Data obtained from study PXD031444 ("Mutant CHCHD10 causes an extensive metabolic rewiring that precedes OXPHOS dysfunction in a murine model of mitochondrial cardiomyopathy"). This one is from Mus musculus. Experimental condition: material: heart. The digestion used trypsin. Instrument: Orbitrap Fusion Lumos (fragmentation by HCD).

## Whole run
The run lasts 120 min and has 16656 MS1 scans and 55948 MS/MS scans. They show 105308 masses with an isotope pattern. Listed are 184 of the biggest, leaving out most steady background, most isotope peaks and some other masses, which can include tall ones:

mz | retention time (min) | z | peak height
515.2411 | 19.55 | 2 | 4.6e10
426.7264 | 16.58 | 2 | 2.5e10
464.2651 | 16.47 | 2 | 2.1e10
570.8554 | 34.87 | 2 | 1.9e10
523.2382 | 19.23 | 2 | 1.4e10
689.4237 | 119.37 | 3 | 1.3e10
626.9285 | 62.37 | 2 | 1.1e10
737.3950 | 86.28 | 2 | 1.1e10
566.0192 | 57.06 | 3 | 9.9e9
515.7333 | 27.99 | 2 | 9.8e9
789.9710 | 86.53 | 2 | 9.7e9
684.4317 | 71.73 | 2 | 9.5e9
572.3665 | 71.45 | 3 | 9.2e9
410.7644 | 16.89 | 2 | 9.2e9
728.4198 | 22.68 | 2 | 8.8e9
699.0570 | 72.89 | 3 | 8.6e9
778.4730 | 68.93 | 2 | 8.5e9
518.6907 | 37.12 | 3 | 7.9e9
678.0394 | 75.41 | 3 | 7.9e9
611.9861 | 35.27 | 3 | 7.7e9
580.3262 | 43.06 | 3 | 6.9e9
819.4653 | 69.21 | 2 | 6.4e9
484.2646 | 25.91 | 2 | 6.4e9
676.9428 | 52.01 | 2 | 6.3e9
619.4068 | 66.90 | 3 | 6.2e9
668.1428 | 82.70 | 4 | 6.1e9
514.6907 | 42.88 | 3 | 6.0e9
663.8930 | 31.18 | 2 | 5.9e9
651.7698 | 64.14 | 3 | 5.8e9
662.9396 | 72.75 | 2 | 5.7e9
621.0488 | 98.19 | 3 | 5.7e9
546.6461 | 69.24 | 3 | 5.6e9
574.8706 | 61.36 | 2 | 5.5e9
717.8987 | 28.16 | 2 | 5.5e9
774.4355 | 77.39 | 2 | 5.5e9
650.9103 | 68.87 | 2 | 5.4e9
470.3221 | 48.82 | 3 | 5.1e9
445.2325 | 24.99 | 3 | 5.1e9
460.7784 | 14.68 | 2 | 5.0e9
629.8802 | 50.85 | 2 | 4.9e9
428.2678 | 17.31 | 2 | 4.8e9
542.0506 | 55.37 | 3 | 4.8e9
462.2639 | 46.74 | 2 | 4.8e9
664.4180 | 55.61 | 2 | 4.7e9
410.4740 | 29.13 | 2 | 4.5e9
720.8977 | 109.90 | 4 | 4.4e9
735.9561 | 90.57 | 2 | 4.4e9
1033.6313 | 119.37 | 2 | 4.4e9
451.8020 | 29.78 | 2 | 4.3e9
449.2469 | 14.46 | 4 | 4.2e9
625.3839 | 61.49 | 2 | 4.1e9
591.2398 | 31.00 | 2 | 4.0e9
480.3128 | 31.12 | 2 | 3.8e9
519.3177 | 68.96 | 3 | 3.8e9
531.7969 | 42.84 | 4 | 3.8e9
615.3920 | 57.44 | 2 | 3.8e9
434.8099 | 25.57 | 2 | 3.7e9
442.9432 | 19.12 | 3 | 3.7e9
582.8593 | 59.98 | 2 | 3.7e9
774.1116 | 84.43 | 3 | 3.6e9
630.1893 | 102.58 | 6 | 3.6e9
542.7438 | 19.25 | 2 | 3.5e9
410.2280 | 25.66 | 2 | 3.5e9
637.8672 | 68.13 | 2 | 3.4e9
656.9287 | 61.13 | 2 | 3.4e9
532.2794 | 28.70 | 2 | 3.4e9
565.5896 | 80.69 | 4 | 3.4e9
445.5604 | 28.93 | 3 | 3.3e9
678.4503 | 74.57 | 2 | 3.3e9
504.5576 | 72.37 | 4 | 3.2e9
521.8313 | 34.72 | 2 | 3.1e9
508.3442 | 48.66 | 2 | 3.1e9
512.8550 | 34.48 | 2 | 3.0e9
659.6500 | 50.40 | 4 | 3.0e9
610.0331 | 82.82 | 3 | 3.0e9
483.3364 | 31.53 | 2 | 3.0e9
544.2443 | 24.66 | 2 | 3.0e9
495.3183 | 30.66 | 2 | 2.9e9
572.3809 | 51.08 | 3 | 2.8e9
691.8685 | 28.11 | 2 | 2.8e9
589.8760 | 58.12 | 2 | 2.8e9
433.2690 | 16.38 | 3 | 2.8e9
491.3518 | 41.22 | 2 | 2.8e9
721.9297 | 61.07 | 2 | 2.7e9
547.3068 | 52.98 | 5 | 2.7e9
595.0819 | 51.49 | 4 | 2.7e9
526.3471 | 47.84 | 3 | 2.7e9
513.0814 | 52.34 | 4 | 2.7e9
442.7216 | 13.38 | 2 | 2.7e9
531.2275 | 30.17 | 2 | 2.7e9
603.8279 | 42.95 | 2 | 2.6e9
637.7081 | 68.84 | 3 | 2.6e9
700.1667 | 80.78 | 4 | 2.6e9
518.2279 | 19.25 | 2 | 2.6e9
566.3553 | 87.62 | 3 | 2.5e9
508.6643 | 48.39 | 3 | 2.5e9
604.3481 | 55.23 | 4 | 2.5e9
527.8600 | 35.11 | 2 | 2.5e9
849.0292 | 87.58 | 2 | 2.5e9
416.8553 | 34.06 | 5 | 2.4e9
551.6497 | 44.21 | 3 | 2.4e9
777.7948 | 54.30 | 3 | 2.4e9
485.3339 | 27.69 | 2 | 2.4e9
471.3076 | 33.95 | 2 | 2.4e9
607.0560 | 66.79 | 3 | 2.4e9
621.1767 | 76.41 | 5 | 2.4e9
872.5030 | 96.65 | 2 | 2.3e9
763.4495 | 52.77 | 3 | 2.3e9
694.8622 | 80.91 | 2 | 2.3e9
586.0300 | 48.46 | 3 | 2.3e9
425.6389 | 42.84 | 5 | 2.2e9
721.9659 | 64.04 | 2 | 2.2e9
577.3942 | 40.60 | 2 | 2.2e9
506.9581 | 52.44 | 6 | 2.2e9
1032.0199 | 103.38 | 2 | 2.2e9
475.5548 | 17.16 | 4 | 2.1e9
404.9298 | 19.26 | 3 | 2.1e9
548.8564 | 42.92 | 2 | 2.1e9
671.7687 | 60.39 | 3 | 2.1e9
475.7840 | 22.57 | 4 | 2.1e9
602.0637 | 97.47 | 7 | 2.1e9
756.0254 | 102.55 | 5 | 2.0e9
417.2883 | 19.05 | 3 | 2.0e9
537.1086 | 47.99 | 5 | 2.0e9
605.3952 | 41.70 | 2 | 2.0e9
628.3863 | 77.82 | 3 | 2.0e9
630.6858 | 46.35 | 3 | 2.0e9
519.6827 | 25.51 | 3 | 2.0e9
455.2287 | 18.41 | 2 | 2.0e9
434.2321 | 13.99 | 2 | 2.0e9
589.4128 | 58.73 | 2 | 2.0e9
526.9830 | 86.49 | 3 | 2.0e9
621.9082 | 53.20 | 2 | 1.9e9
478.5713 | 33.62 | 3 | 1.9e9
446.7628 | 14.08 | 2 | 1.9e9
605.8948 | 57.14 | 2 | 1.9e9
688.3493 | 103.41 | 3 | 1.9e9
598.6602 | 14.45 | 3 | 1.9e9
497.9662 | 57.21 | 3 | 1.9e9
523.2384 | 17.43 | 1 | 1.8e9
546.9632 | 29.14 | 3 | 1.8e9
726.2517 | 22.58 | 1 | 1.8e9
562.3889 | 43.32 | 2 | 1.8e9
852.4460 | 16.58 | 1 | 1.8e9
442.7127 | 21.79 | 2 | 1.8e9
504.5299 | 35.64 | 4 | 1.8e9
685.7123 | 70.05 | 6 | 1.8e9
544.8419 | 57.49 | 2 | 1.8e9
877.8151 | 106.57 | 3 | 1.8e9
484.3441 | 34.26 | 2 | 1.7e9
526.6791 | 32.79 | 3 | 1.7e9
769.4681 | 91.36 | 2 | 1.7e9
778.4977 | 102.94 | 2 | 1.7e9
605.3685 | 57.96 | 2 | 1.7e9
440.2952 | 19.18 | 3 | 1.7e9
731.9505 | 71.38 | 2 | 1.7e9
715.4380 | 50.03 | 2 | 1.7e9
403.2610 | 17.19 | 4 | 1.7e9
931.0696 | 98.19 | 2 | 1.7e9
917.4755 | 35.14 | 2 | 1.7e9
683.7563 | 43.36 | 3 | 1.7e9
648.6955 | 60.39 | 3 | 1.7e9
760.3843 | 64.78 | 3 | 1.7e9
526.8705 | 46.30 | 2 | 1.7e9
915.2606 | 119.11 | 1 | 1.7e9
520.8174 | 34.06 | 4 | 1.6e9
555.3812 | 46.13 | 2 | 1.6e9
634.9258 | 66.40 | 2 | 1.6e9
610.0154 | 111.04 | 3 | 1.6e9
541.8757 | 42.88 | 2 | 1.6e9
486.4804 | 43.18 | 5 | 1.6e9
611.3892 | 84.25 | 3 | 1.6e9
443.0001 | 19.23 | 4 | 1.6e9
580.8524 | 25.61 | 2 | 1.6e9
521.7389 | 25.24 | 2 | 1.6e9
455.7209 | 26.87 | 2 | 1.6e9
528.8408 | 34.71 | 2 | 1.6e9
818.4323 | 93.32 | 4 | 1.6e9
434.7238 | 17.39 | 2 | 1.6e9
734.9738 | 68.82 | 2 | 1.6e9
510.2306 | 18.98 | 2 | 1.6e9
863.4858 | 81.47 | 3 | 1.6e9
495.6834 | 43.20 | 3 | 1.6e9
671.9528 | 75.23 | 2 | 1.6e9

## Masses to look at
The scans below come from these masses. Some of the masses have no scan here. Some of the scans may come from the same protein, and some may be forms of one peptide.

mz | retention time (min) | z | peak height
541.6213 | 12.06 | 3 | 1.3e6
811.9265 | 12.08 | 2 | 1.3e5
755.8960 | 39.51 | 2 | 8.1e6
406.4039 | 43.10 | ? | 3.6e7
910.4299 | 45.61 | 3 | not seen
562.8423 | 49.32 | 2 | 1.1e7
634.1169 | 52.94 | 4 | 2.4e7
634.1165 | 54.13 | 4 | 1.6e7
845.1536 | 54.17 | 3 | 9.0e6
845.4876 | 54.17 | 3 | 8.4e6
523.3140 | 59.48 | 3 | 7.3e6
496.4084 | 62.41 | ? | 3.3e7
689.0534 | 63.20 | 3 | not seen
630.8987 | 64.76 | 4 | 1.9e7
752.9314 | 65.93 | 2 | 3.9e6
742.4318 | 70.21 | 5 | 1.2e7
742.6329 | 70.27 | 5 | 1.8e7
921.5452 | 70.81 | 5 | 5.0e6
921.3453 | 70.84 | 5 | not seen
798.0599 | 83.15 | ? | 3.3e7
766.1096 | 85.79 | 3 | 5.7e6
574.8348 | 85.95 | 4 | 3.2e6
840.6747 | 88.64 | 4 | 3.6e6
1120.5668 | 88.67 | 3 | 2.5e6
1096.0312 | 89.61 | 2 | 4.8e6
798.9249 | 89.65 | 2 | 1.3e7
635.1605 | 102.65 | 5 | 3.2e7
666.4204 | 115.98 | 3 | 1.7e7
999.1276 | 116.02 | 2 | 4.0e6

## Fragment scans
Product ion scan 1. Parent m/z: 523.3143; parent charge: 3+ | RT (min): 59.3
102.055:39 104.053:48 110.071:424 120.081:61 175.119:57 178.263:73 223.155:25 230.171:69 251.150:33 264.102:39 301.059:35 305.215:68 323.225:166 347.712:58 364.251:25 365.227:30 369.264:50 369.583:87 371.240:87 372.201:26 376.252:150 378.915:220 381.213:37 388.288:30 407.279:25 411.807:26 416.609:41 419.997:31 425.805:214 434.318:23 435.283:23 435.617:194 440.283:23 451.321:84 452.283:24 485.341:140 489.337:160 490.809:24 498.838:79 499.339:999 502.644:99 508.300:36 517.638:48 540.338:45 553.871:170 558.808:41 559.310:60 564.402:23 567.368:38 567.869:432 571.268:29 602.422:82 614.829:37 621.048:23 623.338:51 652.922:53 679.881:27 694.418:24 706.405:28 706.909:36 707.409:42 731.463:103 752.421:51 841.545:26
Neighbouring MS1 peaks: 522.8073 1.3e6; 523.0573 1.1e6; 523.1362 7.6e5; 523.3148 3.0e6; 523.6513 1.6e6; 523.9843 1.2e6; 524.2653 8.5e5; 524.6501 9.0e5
Candidates, best first:
- (+304.21)-K(+304.21)LFHLGMN (confidence 0.90)
Matched peaks: y2+ 264.102, y5+ 571.268, b1++ 369.264, b2++ 425.805, b3++ 499.339, b4++ 567.869, b6++ 652.922, prec-NH3+++ 517.638, int(HL-CO) 223.155, int(HL) 251.150, imm(M) 104.053, imm(H) 110.071, imm(F) 120.081, whole tag 305.215

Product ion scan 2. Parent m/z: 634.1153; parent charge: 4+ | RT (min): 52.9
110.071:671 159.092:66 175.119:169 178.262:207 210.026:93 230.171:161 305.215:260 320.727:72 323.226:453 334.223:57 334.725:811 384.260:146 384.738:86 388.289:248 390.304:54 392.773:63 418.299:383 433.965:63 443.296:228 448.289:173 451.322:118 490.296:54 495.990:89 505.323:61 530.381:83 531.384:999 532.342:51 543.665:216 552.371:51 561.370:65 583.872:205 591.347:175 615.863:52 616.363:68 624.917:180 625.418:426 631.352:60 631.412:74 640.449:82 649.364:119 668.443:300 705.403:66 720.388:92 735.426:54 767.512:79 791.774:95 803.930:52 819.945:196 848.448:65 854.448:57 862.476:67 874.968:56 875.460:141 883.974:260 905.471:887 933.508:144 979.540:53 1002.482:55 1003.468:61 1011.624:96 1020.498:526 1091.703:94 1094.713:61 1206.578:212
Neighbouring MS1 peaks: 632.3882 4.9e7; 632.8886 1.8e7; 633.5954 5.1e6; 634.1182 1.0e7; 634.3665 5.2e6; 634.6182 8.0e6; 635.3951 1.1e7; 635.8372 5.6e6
Candidates, best first:
- (+304.21)-LIHVQK(+304.21)WN(+0.98)GQETTLTR (confidence 0.99)
Matched peaks: y1+ 175.119, y4+ 490.296, y5+ 591.347, y6+ 720.388, y7+ 848.448, y8+ 905.471, y9+ 1020.498, y10+ 1206.578, y11++ 819.945, y12++ 883.974, y13++ 933.508, b1+ 418.299, b2+ 531.384, b3+ 668.443, b3++ 334.725, b4+ 767.512, b4++ 384.260, b5++ 448.289, b6+++ 443.296, b7+++ 505.323, b8+++ 543.665, y9-H2O+ 1002.482, y9-NH3+ 1003.468, y12-H2O++ 874.968, y12-NH3++ 875.460, a1+ 390.304, a3+ 640.449, int(QK(+304.21)) 561.370, int(QK(+304.21)WN(+0.98)) 862.476, imm(H) 110.071, imm(W) 159.092, whole tag 305.215

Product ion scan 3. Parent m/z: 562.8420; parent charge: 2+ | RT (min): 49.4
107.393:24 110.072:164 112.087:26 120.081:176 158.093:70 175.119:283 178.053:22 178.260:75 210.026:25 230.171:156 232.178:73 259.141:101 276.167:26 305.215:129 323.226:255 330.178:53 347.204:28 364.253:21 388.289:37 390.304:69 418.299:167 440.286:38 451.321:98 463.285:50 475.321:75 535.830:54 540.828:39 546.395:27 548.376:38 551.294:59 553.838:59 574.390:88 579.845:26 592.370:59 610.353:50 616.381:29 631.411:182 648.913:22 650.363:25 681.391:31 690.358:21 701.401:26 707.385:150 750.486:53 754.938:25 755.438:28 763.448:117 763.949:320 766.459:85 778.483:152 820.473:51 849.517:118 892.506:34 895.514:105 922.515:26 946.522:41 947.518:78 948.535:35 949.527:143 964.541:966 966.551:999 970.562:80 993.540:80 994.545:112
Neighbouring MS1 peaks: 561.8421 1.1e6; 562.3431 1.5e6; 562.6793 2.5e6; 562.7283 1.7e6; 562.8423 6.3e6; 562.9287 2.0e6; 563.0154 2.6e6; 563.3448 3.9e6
Candidates, best first:
- (+304.21)-LGVGFATR (confidence 0.99)
Matched peaks: y1+ 175.119, y2+ 276.167, y3+ 347.204, y5+ 551.294, y6+ 650.363, y7+ 707.385, b1+ 418.299, b2+ 475.321, b3+ 574.390, b4+ 631.411, b5+ 778.483, b6+ 849.517, y1-NH3+ 158.093, y2-NH3+ 259.141, y3-NH3+ 330.178, y7-NH3+ 690.358, a1+ 390.304, a3+ 546.395, a5+ 750.486, prec-H2O++ 553.838, imm(R-NH3) 112.087, imm(F) 120.081, whole tag 305.215

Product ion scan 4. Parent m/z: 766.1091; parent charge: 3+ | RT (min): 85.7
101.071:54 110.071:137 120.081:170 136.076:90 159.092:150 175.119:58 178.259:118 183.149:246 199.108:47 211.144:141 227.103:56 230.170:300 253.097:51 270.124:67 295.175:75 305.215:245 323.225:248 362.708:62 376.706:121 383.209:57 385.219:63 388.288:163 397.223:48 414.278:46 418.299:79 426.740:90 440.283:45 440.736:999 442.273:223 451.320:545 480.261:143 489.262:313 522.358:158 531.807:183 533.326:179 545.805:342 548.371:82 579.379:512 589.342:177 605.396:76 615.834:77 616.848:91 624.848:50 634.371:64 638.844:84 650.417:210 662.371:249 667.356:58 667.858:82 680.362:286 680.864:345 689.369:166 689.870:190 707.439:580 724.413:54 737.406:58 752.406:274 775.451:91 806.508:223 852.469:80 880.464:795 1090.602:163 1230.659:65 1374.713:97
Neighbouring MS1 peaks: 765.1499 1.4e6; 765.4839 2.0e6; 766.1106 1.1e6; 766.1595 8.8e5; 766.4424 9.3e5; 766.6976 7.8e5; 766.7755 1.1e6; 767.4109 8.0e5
Candidates, best first:
- (+304.21)-HFYQPIWTLVGAGAK(+304.21) (confidence 0.99)
Matched peaks: y1+ 451.320, y2+ 522.358, y3+ 579.379, y4+ 650.417, y5+ 707.439, y6+ 806.508, b1+ 442.273, b2+ 589.342, b2++ 295.175, b3+ 752.406, b3++ 376.706, b4+ 880.464, b4++ 440.736, b5++ 489.262, b6+ 1090.602, b6++ 545.805, b7++ 638.844, b8++ 689.369, b5-H2O++ 480.261, b8-H2O++ 680.362, a1+ 414.278, a3+ 724.413, a4+ 852.469, int(PI-CO) 183.149, int(PI) 211.144, int(PIW) 397.223, imm(Q) 101.071, imm(H) 110.071, imm(F) 120.081, imm(Y) 136.076, imm(W) 159.092, whole tag 305.215, b8-H2O++ 13C 680.864, b8++ 13C 689.870

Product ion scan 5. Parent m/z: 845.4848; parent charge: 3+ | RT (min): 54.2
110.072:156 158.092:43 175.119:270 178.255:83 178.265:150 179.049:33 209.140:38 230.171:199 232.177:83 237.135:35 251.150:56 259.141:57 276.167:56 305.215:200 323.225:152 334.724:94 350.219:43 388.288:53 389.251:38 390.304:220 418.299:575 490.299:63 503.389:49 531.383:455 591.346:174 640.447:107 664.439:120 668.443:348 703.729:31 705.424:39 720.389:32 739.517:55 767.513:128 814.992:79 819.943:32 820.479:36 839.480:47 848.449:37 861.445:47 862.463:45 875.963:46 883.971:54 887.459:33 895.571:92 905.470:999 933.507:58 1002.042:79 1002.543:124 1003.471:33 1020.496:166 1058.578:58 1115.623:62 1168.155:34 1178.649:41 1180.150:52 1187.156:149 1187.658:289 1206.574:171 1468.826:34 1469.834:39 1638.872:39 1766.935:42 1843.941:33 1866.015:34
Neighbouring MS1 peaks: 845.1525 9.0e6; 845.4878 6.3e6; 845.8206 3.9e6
Candidates, best first:
- (+304.21)-LIHVQK(+304.21)WN(+0.98)GQETTLTR picked at isotope +1 (confidence 0.90)
Matched peaks: y1+ 175.119, y2+ 276.167, y3+ 389.251, y4+ 490.299, y5+ 591.346, y6+ 720.389, y7+ 848.449, y8+ 905.470, y9+ 1020.496, y10+ 1206.574, y11+ 1638.872, y11++ 819.943, y12+ 1766.935, y12++ 883.971, y13+ 1866.015, y13++ 933.507, y14++ 1002.042, y15++ 1058.578, b1+ 418.299, b2+ 531.383, b3+ 668.443, b3++ 334.724, b4+ 767.513, b5+ 895.571, b6++ 664.439, b8++ 814.992, y1-NH3+ 158.092, y2-NH3+ 259.141, y8-H2O+ 887.459, y9-NH3+ 1003.471, a1+ 390.304, a2+ 503.389, a3+ 640.447, a4+ 739.517, prec-NH3+++ 839.480, int(HV-CO) 209.140, int(HV) 237.135, int(IH) 251.150, int(IHV) 350.219, imm(H) 110.072, whole tag 305.215, y14++ 13C 1002.543

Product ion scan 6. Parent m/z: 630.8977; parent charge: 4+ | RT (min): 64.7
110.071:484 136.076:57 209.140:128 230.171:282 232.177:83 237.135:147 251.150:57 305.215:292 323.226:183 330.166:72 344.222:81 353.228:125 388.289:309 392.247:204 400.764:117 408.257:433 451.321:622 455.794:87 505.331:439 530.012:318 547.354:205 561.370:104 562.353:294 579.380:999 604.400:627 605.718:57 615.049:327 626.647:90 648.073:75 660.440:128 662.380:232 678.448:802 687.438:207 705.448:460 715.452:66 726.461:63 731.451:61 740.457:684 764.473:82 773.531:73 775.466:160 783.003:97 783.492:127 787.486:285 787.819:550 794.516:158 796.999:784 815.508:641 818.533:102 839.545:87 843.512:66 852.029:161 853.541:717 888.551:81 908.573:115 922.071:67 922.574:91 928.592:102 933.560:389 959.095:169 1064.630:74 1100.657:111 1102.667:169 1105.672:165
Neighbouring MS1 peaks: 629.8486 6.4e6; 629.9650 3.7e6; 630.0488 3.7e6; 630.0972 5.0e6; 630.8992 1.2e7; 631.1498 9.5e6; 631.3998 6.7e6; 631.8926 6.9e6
Candidates, best first:
- (+304.21)-SLVTLDGGK(+304.21)LIHVQK(+304.21) (confidence 0.99)
Matched peaks: y1+ 451.321, y2+ 579.380, y3+ 678.448, y4+ 815.508, y4++ 408.257, y5+ 928.592, y9++ 794.516, y9+++ 530.012, y10++ 852.029, y11++ 908.573, y12++ 959.095, b1+ 392.247, b2+ 505.331, b3+ 604.400, b4+ 705.448, b5+ 818.533, b6+ 933.560, b9++ 740.457, b10++ 796.999, b11++ 853.541, b12++ 922.071, b12+++ 615.049, b13+++ 648.073, y2-H2O+ 561.370, y2-NH3+ 562.353, y3-H2O+ 660.440, y10-NH3++ 843.512, b4-H2O+ 687.438, b9-H2O++ 731.451, prec-NH3++++ 626.647, int(HV-CO) 209.140, int(HV) 237.135, int(IH) 251.150, int(TLD) 330.166, int(GGK(+304.21)) 547.354, int(DGGK(+304.21)) 662.380, imm(H) 110.071, whole tag 305.215, b12++ 13C 922.574

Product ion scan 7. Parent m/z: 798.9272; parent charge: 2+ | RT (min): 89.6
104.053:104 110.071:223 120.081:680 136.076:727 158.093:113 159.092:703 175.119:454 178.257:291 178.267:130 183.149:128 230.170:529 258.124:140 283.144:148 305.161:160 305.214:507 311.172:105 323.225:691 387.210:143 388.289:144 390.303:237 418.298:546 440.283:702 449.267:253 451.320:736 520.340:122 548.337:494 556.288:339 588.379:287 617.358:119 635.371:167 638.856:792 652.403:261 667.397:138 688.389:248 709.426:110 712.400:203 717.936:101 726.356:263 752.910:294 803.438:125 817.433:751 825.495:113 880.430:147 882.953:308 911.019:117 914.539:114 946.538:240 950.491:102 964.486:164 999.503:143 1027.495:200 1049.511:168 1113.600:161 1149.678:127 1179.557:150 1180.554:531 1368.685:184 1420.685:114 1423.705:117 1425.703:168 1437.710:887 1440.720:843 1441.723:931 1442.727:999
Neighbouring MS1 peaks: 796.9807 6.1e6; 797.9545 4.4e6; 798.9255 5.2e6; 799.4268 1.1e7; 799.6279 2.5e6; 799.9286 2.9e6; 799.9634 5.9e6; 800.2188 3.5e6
Candidates, best first:
- (+304.21)-IMYLSEAYFR (confidence 0.99)
Matched peaks: y1+ 175.119, y4+ 556.288, y9+ 1179.557, b1+ 418.298, b3+ 712.400, b4+ 825.495, y1-NH3+ 158.093, y2-NH3+ 305.161, a1+ 390.303, imm(M) 104.053, imm(F) 120.081, imm(Y) 136.076, whole tag 305.214

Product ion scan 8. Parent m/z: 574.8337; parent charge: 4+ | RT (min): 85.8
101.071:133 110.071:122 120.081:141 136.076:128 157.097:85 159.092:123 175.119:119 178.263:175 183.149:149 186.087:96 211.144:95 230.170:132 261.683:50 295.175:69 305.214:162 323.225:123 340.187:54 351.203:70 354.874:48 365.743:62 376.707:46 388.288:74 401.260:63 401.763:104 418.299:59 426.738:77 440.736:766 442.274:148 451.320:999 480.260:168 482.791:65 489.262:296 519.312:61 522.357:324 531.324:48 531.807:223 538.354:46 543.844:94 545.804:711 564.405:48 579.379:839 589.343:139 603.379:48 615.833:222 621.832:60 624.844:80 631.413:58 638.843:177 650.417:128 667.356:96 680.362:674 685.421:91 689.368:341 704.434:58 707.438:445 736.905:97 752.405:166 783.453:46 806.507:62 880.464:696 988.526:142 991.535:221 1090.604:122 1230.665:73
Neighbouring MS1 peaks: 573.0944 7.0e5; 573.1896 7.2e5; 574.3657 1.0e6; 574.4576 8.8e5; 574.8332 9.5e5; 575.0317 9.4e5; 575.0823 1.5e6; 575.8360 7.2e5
Same neutral mass as scan 4, at another charge and at about the same time. The peaks in common include scan 4's b7++, b8++, y1+, y2+, y3+, y4+, y5+ and y6+.
Candidates, best first:
- (+304.21)-HFYQPIWTLVGAGAK(+304.21) (confidence 0.99)
Matched peaks: y1+ 451.320, y2+ 522.357, y2++ 261.683, y3+ 579.379, y4+ 650.417, y5+ 707.438, y6+ 806.507, b1+ 442.274, b2+ 589.343, b2++ 295.175, b3+ 752.405, b3++ 376.707, b4+ 880.464, b4++ 440.736, b5++ 489.262, b6+ 1090.604, b6++ 545.804, b7++ 638.843, b8++ 689.368, b5-H2O++ 480.260, b8-H2O++ 680.362, b9-H2O++ 736.905, int(VG) 157.097, int(PI-CO) 183.149, int(GAG) 186.087, int(PI) 211.144, imm(Q) 101.071, imm(H) 110.071, imm(F) 120.081, imm(Y) 136.076, imm(W) 159.092, whole tag 305.214

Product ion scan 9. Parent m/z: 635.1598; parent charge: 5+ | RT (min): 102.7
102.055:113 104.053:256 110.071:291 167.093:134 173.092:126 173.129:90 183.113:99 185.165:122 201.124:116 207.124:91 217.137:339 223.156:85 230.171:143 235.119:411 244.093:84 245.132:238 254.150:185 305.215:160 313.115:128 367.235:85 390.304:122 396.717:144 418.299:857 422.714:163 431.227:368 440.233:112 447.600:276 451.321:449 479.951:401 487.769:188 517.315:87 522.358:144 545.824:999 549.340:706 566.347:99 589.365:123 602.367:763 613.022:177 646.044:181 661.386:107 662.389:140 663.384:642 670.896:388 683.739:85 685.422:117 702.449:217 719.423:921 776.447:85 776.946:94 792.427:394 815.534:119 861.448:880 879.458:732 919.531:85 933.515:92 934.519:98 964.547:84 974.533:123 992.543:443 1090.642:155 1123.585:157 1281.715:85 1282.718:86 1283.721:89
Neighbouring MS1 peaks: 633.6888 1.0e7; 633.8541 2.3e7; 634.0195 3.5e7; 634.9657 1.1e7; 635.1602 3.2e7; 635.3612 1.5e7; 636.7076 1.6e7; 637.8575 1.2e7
Candidates, best first: none found

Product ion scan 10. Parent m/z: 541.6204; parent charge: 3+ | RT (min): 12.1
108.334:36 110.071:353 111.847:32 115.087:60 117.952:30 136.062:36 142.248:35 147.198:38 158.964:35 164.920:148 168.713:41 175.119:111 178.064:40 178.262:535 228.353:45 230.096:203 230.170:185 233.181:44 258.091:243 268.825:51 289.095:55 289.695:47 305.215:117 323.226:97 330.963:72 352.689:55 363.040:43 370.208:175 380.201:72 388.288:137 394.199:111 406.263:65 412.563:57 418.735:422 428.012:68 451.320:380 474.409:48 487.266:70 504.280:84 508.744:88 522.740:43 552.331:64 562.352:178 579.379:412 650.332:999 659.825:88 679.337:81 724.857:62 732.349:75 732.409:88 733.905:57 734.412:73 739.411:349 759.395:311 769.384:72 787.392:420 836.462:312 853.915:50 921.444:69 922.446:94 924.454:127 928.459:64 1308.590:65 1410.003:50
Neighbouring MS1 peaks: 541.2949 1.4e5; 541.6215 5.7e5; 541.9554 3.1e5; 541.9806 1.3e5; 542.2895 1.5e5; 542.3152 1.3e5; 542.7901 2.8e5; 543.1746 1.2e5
Candidates, best first:
- (+304.21)-TEDHPC(+57.02)QK(+304.21) (confidence 0.99)
Matched peaks: y1+ 451.320, y2+ 579.379, y3+ 739.411, y3++ 370.208, y4+ 836.462, y4++ 418.735, y5++ 487.266, b1+ 406.263, b3+ 650.332, b4+ 787.392, b4++ 394.199, b6++ 522.740, y2-NH3+ 562.352, b4-H2O+ 769.384, a4+ 759.395, int(PC(+57.02)-CO) 230.096, int(PC(+57.02)) 258.091, int(C(+57.02)Q) 289.095, imm(H) 110.071, whole tag 305.215

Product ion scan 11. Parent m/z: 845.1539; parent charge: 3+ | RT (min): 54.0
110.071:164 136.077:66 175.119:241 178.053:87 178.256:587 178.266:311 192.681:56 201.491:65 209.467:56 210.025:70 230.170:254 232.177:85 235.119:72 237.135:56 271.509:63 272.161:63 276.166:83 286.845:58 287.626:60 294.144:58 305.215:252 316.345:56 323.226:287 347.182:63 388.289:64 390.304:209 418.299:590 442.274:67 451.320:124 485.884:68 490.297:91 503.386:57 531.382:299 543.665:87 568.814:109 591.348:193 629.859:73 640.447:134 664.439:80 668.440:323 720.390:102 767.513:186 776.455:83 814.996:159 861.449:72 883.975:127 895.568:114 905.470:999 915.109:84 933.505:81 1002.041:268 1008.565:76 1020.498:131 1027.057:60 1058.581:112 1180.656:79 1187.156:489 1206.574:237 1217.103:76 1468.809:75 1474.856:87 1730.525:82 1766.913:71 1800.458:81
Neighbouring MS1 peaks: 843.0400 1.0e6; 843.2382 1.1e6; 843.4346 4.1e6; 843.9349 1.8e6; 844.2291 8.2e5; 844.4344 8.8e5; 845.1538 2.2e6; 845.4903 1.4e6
Same neutral mass as scan 2, in a different charge state. The peaks in common include that scan's y4+, y5+, y6+, y8+, y9+, y10+, y12++ and y13++.
Candidates, best first:
- (+304.21)-LIHVQK(+304.21)WN(+0.98)GQETTLTR (confidence 0.99)
Matched peaks: y1+ 175.119, y2+ 276.166, y4+ 490.297, y5+ 591.348, y6+ 720.390, y8+ 905.470, y9+ 1020.498, y10+ 1206.574, y12++ 883.975, y13++ 933.505, y14++ 1002.041, y15++ 1058.581, b1+ 418.299, b2+ 531.382, b3+ 668.440, b4+ 767.513, b5+ 895.568, b6++ 664.439, b8++ 814.996, a1+ 390.304, a2+ 503.386, a3+ 640.447, int(HV) 237.135, imm(H) 110.071, whole tag 305.215

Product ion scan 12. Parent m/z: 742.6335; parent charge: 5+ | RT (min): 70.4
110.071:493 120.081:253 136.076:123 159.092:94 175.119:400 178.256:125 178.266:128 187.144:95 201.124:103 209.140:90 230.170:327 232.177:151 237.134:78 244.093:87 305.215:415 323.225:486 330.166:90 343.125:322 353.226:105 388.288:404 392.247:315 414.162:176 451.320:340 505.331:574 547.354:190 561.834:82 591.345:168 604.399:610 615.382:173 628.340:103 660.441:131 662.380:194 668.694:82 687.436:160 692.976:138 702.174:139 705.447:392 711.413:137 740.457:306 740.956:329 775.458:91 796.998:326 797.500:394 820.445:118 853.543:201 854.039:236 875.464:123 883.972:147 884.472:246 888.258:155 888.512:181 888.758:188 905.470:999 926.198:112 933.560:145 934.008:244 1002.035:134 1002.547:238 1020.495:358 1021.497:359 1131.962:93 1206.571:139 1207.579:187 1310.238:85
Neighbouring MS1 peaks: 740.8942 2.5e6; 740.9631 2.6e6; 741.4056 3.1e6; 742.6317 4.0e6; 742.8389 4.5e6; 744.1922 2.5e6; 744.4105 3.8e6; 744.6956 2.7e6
Candidates, best first:
- (+304.21)-SLVTLDGGK(+304.21)LIHVQK(+304.21)WN(+0.98)GQETTLTR picked at isotope +1 (confidence 0.90)
Matched peaks: y1+ 175.119, y5+ 591.345, y8+ 905.470, y9+ 1020.495, y10+ 1206.571, y12++ 883.972, y14++ 1002.035, b1+ 392.247, b2+ 505.331, b3+ 604.399, b4+ 705.447, b6+ 933.560, b9++ 740.457, b10++ 796.998, b11++ 853.543, y12-NH3++ 875.464, b4-H2O+ 687.436, int(VT) 201.124, int(HV-CO) 209.140, int(HV) 237.134, int(TLD) 330.166, int(GGK(+304.21)) 547.354, int(VQK(+304.21)) 660.441, int(DGGK(+304.21)) 662.380, int(HVQK(+304.21)) 797.500, imm(H) 110.071, imm(W) 159.092, whole tag 305.215, b9++ 13C 740.956, b11++ 13C 854.039, y12++ 13C 884.472, y9+ 13C 1021.497, y10+ 13C 1207.579

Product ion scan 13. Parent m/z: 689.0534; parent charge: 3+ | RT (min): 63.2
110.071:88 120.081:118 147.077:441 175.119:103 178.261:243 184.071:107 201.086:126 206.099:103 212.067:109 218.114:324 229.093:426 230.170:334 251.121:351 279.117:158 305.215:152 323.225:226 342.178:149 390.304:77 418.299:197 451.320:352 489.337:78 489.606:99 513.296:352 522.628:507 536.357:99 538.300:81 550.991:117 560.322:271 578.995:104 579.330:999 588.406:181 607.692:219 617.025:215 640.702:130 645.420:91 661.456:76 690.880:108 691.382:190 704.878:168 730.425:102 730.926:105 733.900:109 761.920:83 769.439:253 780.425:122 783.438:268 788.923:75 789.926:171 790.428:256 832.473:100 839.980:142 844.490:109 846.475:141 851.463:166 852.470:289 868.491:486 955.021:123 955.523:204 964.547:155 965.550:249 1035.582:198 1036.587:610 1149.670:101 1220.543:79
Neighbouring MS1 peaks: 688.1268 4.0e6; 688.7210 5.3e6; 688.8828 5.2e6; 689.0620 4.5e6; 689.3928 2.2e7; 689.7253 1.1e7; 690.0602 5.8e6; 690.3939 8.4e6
Candidates, best first: no peptide assigned

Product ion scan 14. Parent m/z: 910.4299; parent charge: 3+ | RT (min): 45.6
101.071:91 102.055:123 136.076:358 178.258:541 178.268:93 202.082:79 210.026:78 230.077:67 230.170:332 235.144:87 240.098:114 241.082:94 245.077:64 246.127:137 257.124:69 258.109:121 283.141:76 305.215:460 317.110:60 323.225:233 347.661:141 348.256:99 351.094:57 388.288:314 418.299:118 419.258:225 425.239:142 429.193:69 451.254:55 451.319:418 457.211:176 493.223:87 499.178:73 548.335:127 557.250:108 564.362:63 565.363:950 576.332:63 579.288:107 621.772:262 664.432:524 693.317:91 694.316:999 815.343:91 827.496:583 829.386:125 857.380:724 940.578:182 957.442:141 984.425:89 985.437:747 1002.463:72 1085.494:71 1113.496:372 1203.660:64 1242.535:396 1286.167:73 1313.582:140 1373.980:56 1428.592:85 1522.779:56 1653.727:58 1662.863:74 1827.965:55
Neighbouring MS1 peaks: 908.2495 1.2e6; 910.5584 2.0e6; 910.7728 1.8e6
Candidates, best first:
- (+304.21)-NC(+57.02)DYQQEADNSC(+57.02)IYVNK(+304.21) (confidence 0.99)
Matched peaks: y1+ 451.319, y2+ 565.363, y3+ 664.432, y4+ 827.496, y5+ 940.578, b1+ 419.258, b2+ 579.288, b3+ 694.316, b4+ 857.380, b5+ 985.437, b6+ 1113.496, b7+ 1242.535, b8+ 1313.582, b9+ 1428.592, y2-NH3+ 548.335, a4+ 829.386, a5+ 957.442, a6+ 1085.494, int(NS) 202.082, int(DN) 230.077, int(QE-H2O) 240.098, int(QQ) 257.124, int(QE) 258.109, int(DNS) 317.110, imm(Q) 101.071, imm(E) 102.055, imm(Y) 136.076, whole tag 305.215

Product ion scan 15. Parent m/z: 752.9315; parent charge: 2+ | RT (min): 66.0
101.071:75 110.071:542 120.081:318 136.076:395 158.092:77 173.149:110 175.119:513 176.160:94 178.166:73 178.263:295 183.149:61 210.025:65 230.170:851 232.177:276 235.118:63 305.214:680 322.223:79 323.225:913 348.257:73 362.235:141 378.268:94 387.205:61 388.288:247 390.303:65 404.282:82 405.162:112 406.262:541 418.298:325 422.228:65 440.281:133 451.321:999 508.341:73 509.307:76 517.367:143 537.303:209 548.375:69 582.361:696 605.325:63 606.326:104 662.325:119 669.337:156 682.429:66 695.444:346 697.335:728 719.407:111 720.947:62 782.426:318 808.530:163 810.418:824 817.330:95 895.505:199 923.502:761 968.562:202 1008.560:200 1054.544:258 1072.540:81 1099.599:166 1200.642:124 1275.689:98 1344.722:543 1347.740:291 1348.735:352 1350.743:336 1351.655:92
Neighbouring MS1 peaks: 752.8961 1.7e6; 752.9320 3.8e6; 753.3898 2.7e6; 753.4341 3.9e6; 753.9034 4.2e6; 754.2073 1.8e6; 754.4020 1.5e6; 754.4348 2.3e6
Candidates, best first:
- (+304.21)-TMC(+57.02)LIMK(+304.21) (confidence 0.99)
Matched peaks: y1+ 451.321, y2+ 582.361, y3+ 695.444, y4+ 808.530, y5+ 968.562, y6+ 1099.599, b1+ 406.262, b2+ 537.303, b3+ 697.335, b4+ 810.418, b5+ 923.502, b6+ 1054.544, a1+ 378.268, a2+ 509.307, a3+ 669.337, a4+ 782.426, a5+ 895.505, int(C(+57.02)LI) 387.205, int(MC(+57.02)L) 405.162, whole tag 305.214

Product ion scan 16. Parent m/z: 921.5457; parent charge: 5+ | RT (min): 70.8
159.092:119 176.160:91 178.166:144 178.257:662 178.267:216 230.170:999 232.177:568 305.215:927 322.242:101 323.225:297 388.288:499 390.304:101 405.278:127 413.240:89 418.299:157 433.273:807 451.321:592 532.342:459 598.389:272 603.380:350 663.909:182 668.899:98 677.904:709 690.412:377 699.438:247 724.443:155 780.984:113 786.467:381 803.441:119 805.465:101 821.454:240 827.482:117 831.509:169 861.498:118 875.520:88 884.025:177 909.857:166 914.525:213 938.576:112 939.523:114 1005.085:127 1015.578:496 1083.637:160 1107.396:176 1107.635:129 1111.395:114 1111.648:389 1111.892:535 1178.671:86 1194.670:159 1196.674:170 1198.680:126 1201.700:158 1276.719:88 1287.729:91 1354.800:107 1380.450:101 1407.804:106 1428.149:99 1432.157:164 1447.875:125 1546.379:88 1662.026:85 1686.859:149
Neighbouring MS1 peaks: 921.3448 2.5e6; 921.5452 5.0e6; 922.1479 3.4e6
Candidates, best first:
- (+304.21)-QVASMTK(+304.21)PTTIIEK(+304.21)NGDTITIK(+304.21)TQSTFK(+304.21) picked at isotope +1 (confidence 0.85)
- (+304.21)-QVASMTK(+304.21)PTTIIEK(+304.21)N(+0.98)GDTITIK(+304.21)TQSTFK(+304.21) (confidence 0.15)
Matched peaks for the first candidate: y1+ 451.321, y2+ 598.389, y3+ 699.438, y4+ 786.467, y5+ 914.525, y6+ 1015.578, y7+ 1447.875, y7++ 724.443, y8++ 780.984, y9++ 831.509, y11++ 938.576, y21+++ 1083.637, b1+ 433.273, b2+ 532.342, b3+ 603.380, b4+ 690.412, b5+ 821.454, b7+ 1354.800, b7++ 677.904, b10++ 827.482, b11++ 884.025, b13++ 1005.085, b17+++ 909.857, b5-H2O+ 803.441, b7-H2O++ 668.899, a1+ 405.278, int(PTTI) 413.240, whole tag 305.215

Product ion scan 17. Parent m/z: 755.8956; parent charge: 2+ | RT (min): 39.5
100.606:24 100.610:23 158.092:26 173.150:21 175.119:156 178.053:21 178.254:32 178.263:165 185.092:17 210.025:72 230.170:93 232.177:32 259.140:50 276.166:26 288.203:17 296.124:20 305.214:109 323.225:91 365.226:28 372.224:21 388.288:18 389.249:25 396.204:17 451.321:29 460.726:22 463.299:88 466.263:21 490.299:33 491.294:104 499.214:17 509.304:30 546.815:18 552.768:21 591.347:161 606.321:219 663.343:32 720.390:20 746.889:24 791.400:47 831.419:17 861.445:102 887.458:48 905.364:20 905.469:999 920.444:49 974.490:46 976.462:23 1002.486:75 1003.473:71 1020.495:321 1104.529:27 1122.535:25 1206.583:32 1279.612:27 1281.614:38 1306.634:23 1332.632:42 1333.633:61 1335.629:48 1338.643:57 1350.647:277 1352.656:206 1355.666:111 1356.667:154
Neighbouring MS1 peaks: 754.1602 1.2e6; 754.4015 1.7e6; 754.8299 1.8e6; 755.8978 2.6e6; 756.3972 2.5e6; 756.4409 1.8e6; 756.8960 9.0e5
Relative to scan 2, the neutral mass is about 1022.66 Da lighter. Shared peaks include that scan's y1+, y4+, y5+, y6+, y8+ and y9+.
Candidates, best first:
- (+304.21)-WN(+0.98)GQETTLTR (confidence 0.99)
Matched peaks: y1+ 175.119, y2+ 276.166, y3+ 389.249, y4+ 490.299, y5+ 591.347, y6+ 720.390, y8+ 905.469, y9+ 1020.495, b1+ 491.294, b2+ 606.321, b3+ 663.343, b4+ 791.400, b5+ 920.444, b7+ 1122.535, y1-NH3+ 158.092, y2-NH3+ 259.140, y3-NH3+ 372.224, y7-NH3+ 831.419, y8-H2O+ 887.458, y9-H2O+ 1002.486, b6-H2O+ 1003.473, b7-H2O+ 1104.529, a1+ 463.299, prec-H2O++ 746.889, whole tag 305.214

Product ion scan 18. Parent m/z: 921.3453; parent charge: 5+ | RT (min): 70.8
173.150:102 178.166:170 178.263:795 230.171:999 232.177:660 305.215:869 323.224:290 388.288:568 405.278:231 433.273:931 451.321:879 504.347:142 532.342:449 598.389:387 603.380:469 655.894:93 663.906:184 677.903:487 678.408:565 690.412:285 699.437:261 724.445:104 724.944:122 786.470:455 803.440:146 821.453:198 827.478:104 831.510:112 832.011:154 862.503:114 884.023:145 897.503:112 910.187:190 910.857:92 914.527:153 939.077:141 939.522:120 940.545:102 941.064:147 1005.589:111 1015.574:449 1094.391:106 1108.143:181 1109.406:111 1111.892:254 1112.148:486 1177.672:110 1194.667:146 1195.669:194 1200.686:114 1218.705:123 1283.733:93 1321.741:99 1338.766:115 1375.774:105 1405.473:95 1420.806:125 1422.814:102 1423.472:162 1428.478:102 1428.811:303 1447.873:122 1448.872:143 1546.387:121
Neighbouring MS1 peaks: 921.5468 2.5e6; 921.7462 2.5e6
Candidates, best first:
- (+304.21)-QVASMTK(+304.21)PTTIIEK(+304.21)NGDTITIK(+304.21)TQSTFK(+304.21) (confidence 0.99)
Matched peaks: y1+ 451.321, y2+ 598.389, y3+ 699.437, y4+ 786.470, y5+ 914.527, y6+ 1015.574, y7+ 1447.873, y7++ 724.445, y9++ 831.510, b1+ 433.273, b2+ 532.342, b3+ 603.380, b4+ 690.412, b5+ 821.453, b7++ 677.903, b10++ 827.478, b11++ 884.023, y5-NH3+ 897.503, b5-H2O+ 803.440, a1+ 405.278, a2+ 504.347, whole tag 305.215, b7++ 13C 678.408, y7++ 13C 724.944, y9++ 13C 832.011, y7+ 13C 1448.872

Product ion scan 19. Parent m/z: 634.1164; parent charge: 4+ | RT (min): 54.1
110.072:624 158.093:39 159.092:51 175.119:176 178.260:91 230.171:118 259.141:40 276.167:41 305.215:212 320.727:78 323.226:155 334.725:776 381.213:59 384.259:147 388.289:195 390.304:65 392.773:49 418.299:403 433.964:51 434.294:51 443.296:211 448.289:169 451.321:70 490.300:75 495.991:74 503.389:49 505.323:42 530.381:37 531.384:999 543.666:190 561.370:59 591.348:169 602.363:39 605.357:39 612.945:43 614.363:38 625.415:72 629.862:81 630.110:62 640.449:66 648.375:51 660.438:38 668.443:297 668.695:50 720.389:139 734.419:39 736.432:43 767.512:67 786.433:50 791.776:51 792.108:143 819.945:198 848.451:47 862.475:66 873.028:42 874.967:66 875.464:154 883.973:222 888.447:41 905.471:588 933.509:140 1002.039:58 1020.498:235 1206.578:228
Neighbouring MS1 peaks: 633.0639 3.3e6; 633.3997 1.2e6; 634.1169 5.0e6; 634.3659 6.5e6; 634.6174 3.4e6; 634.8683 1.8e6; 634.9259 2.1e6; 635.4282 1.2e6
Same neutral mass as scan 11, at another charge and at about the same time. Shared peaks include scan 11's y5+, y6+, y8+, y9+, y10+, y12++, y13++ and y14++.
Candidates, best first:
- (+304.21)-LIHVQK(+304.21)WN(+0.98)GQETTLTR (confidence 0.99)
Matched peaks: y1+ 175.119, y2+ 276.167, y4+ 490.300, y5+ 591.348, y6+ 720.389, y7+ 848.451, y8+ 905.471, y9+ 1020.498, y10+ 1206.578, y11++ 819.945, y12++ 883.973, y13++ 933.509, y14++ 1002.039, b1+ 418.299, b2+ 531.384, b3+ 668.443, b3++ 334.725, b4+ 767.512, b4++ 384.259, b5++ 448.289, b6+++ 443.296, b7+++ 505.323, b8+++ 543.666, b10+++ 605.357, b11+++ 648.375, y1-NH3+ 158.093, y2-NH3+ 259.141, y8-NH3+ 888.447, y12-H2O++ 874.967, y12-NH3++ 875.464, a1+ 390.304, a2+ 503.389, a3+ 640.449, prec-NH3++++ 629.862, int(QK(+304.21)) 561.370, int(VQK(+304.21)) 660.438, int(K(+304.21)WN(+0.98)) 734.419, int(QK(+304.21)WN(+0.98)) 862.475, imm(H) 110.072, imm(W) 159.092, whole tag 305.215, prec-NH3++++ 13C 630.110

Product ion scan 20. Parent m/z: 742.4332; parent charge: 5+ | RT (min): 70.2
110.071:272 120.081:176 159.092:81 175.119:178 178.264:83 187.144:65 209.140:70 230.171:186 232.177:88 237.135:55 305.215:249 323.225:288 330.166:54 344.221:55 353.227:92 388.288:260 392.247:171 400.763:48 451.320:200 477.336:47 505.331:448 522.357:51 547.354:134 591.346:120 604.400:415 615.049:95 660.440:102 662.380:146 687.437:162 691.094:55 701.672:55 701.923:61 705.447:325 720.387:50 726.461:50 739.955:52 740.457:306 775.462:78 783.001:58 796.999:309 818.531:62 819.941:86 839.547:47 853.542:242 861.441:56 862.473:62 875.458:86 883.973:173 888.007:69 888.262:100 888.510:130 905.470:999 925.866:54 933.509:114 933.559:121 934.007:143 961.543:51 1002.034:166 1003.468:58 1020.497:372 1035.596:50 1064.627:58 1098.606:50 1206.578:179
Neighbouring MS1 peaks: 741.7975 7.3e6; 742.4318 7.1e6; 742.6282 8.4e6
Relative to scan 11, the neutral mass is about 1174.69 Da heavier. The peaks in common include scan 11's y5+, y6+, y8+, y9+, y10+, y12++, y13++ and y14++.
Candidates, best first:
- (+304.21)-SLVTLDGGK(+304.21)LIHVQK(+304.21)WN(+0.98)GQETTLTR (confidence 0.99)
Matched peaks: y1+ 175.119, y5+ 591.346, y6+ 720.387, y8+ 905.470, y9+ 1020.497, y10+ 1206.578, y11++ 819.941, y12++ 883.973, y13++ 933.509, y14++ 1002.034, y19+++ 925.866, b1+ 392.247, b2+ 505.331, b3+ 604.400, b4+ 705.447, b5+ 818.531, b6+ 933.559, b9++ 740.457, b10++ 796.999, b11++ 853.542, b12+++ 615.049, y9-NH3+ 1003.468, y12-NH3++ 875.458, b4-H2O+ 687.437, a2+ 477.336, int(HV-CO) 209.140, int(HV) 237.135, int(TLD) 330.166, int(GGK(+304.21)) 547.354, int(VQK(+304.21)) 660.440, int(DGGK(+304.21)) 662.380, int(QK(+304.21)WN(+0.98)) 862.473, imm(H) 110.071, imm(W) 159.092, whole tag 305.215, y13++ 13C 934.007

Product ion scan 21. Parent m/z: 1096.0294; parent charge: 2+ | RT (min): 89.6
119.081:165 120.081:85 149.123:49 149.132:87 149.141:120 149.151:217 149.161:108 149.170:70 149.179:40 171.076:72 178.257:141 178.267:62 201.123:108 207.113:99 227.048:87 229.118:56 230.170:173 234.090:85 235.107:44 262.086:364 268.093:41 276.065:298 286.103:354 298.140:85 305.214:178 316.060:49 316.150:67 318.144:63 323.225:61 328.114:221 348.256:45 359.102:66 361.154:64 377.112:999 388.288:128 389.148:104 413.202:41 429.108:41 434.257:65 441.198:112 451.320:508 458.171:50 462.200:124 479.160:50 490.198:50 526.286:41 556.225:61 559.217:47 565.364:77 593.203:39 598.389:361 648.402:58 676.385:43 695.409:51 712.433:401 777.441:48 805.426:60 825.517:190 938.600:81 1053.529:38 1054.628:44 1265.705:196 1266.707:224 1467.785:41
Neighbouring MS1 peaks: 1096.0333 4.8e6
Candidates, best first:
- TC(+57.02)DISFSDPDDLLNFK(+304.21) (confidence 0.99)
Matched peaks: y1+ 451.320, y2+ 598.389, y3+ 712.433, y4+ 825.517, y5+ 938.600, y8+ 1265.705, b2+ 262.086, b3+ 377.112, b4+ 490.198, y3-NH3+ 695.409, b3-H2O+ 359.102, b5-H2O+ 559.217, a2+ 234.090, a4+ 462.200, int(IS) 201.123, int(SF-CO) 207.113, int(DI) 229.118, int(SF) 235.107, int(C(+57.02)D) 276.065, int(DIS-H2O) 298.140, int(DIS) 316.150, int(DPD) 328.114, int(C(+57.02)DI) 389.148, int(PDDL) 441.198, imm(F) 120.081, whole tag 305.214, y8+ 13C 1266.707

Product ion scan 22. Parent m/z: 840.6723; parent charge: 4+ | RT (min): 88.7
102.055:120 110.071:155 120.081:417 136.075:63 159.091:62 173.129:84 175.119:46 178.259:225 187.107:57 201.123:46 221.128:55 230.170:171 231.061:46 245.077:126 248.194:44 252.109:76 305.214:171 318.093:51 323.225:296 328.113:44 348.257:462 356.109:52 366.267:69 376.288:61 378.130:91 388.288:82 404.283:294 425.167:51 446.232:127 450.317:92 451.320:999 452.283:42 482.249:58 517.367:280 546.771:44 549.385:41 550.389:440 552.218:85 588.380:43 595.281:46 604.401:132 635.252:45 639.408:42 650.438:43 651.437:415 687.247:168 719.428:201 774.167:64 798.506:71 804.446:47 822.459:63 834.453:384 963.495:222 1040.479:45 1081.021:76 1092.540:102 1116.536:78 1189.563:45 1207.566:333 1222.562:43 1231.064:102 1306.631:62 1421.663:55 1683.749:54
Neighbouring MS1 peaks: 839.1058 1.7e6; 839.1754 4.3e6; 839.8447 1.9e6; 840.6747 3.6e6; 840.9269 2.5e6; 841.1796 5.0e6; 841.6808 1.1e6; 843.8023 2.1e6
Candidates, best first:
- (+304.21)-VLSDDEEDVDFDIIHNANDTFTVK(+304.21) (confidence 0.99)
Matched peaks: y1+ 451.320, y2+ 550.389, y3+ 651.437, y4+ 798.506, b1+ 404.283, b2+ 517.367, b3+ 604.401, b4+ 719.428, b5+ 834.453, b6+ 963.495, b7+ 1092.540, b8+ 1207.566, b9+ 1306.631, b10+ 1421.663, b12+ 1683.749, b16++ 1081.021, b17++ 1116.536, b19++ 1231.064, b8-H2O+ 1189.563, b19-NH3++ 1222.562, a1+ 376.288, int(LS-CO) 173.129, int(LS) 201.123, int(DD) 231.061, int(DE) 245.077, int(HN) 252.109, int(SDD) 318.093, int(DFD) 378.130, imm(E) 102.055, imm(H) 110.071, imm(F) 120.081, whole tag 305.214

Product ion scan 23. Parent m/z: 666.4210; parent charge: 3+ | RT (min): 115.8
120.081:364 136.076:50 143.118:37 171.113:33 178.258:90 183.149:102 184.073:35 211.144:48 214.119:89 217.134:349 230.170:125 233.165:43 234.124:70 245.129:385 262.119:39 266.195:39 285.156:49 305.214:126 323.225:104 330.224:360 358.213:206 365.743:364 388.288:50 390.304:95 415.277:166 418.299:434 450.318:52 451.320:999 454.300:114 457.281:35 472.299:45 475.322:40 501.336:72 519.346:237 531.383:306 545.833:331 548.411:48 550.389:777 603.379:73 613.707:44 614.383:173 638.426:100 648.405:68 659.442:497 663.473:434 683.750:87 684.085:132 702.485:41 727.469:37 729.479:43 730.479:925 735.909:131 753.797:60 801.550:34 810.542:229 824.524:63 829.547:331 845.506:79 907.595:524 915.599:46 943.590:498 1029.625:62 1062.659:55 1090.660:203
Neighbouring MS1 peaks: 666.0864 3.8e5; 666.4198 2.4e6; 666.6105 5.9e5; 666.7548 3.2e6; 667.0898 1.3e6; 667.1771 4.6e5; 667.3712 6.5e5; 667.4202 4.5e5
Candidates, best first:
- (+304.21)-ILQAVNFPFLVK(+304.21) (confidence 0.99)
Matched peaks: y1+ 451.320, y2+ 550.389, y3+ 663.473, y4+ 810.542, y5+ 907.595, y5++ 454.300, b1+ 418.299, b2+ 531.383, b3+ 659.442, b4+ 730.479, b5+ 829.547, b6+ 943.590, b7+ 1090.660, a1+ 390.304, a4+ 702.485, a5+ 801.550, a6+ 915.599, a7+ 1062.659, int(AV-CO) 143.118, int(AV) 171.113, int(VN) 214.119, int(FP-CO) 217.134, int(NF-CO) 234.124, int(FP) 245.129, int(NF) 262.119, int(AVN) 285.156, int(PFL) 358.213, int(PFLV) 457.281, imm(F) 120.081, whole tag 305.214

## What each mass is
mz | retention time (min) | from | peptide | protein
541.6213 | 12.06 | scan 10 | (+304.21)-TEDHPC(+57.02)QK(+304.21) | Polr2i
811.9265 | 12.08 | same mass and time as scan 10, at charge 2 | (+304.21)-TEDHPC(+57.02)QK(+304.21) | Polr2i
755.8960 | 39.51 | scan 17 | (+304.21)-WN(+0.98)GQETTLTR | Fabp3
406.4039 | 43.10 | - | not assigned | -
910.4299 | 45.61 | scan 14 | (+304.21)-NC(+57.02)DYQQEADNSC(+57.02)IYVNK(+304.21) | Polr2i
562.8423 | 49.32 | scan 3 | (+304.21)-LGVGFATR | Fabp3 (or a close relative)
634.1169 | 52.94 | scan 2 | (+304.21)-LIHVQK(+304.21)WN(+0.98)GQETTLTR | Fabp3
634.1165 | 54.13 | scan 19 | (+304.21)-LIHVQK(+304.21)WN(+0.98)GQETTLTR | Fabp3
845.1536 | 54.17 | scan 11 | (+304.21)-LIHVQK(+304.21)WN(+0.98)GQETTLTR | Fabp3
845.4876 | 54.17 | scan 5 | (+304.21)-LIHVQK(+304.21)WN(+0.98)GQETTLTR picked at isotope +1 | Fabp3
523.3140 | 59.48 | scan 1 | (+304.21)-K(+304.21)LFHLGMN | Sqor
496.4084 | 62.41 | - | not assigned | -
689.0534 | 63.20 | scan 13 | not assigned | -
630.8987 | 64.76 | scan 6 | (+304.21)-SLVTLDGGK(+304.21)LIHVQK(+304.21) | Fabp3
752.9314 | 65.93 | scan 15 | (+304.21)-TMC(+57.02)LIMK(+304.21) | Sqor
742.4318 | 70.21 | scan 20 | (+304.21)-SLVTLDGGK(+304.21)LIHVQK(+304.21)WN(+0.98)GQETTLTR | Fabp3
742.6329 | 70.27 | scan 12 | (+304.21)-SLVTLDGGK(+304.21)LIHVQK(+304.21)WN(+0.98)GQETTLTR picked at isotope +1 | Fabp3
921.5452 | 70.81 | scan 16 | (+304.21)-QVASMTK(+304.21)PTTIIEK(+304.21)NGDTITIK(+304.21)TQSTFK(+304.21) picked at isotope +1 | Fabp3
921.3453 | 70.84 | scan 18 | (+304.21)-QVASMTK(+304.21)PTTIIEK(+304.21)NGDTITIK(+304.21)TQSTFK(+304.21) | Fabp3
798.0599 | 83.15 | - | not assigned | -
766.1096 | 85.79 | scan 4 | (+304.21)-HFYQPIWTLVGAGAK(+304.21) | Sqor
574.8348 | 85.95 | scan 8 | (+304.21)-HFYQPIWTLVGAGAK(+304.21) | Sqor
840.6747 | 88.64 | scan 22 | (+304.21)-VLSDDEEDVDFDIIHNANDTFTVK(+304.21) | Flnb
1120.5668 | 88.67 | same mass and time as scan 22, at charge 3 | (+304.21)-VLSDDEEDVDFDIIHNANDTFTVK(+304.21) | Flnb
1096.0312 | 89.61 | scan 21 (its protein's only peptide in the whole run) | TC(+57.02)DISFSDPDDLLNFK(+304.21) | Ube2m (rests on one peptide)
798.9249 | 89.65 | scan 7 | (+304.21)-IMYLSEAYFR | Sqor
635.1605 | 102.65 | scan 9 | not assigned | -
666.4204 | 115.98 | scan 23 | (+304.21)-ILQAVNFPFLVK(+304.21) | Prkaca
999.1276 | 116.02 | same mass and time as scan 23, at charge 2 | (+304.21)-ILQAVNFPFLVK(+304.21) | Prkaca

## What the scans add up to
- Scans 1, 4, 7, 8 and 15: 4 peptides of Sulfide:quinone oxidoreductase, mitochondrial (Sqor, Q9R112). These scans cover residues 80-94, 208-217, 359-365 and 443-450 of its 450 residues.
- Scans 2, 3, 5, 6, 11, 12, 16, 17, 18, 19 and 20: 6 peptides of Fatty acid-binding protein, heart (Fabp3, P11404). These scans cover residues 24-59 and 83-107 of its 133 residues. 1 of the peptides could also come from a close relative.
- Scans 10 and 14: 2 peptides of DNA-directed RNA polymerase II subunit RPB9 (Polr2i, P60898). These scans cover residues 41-57 and 81-88 of its 125 residues.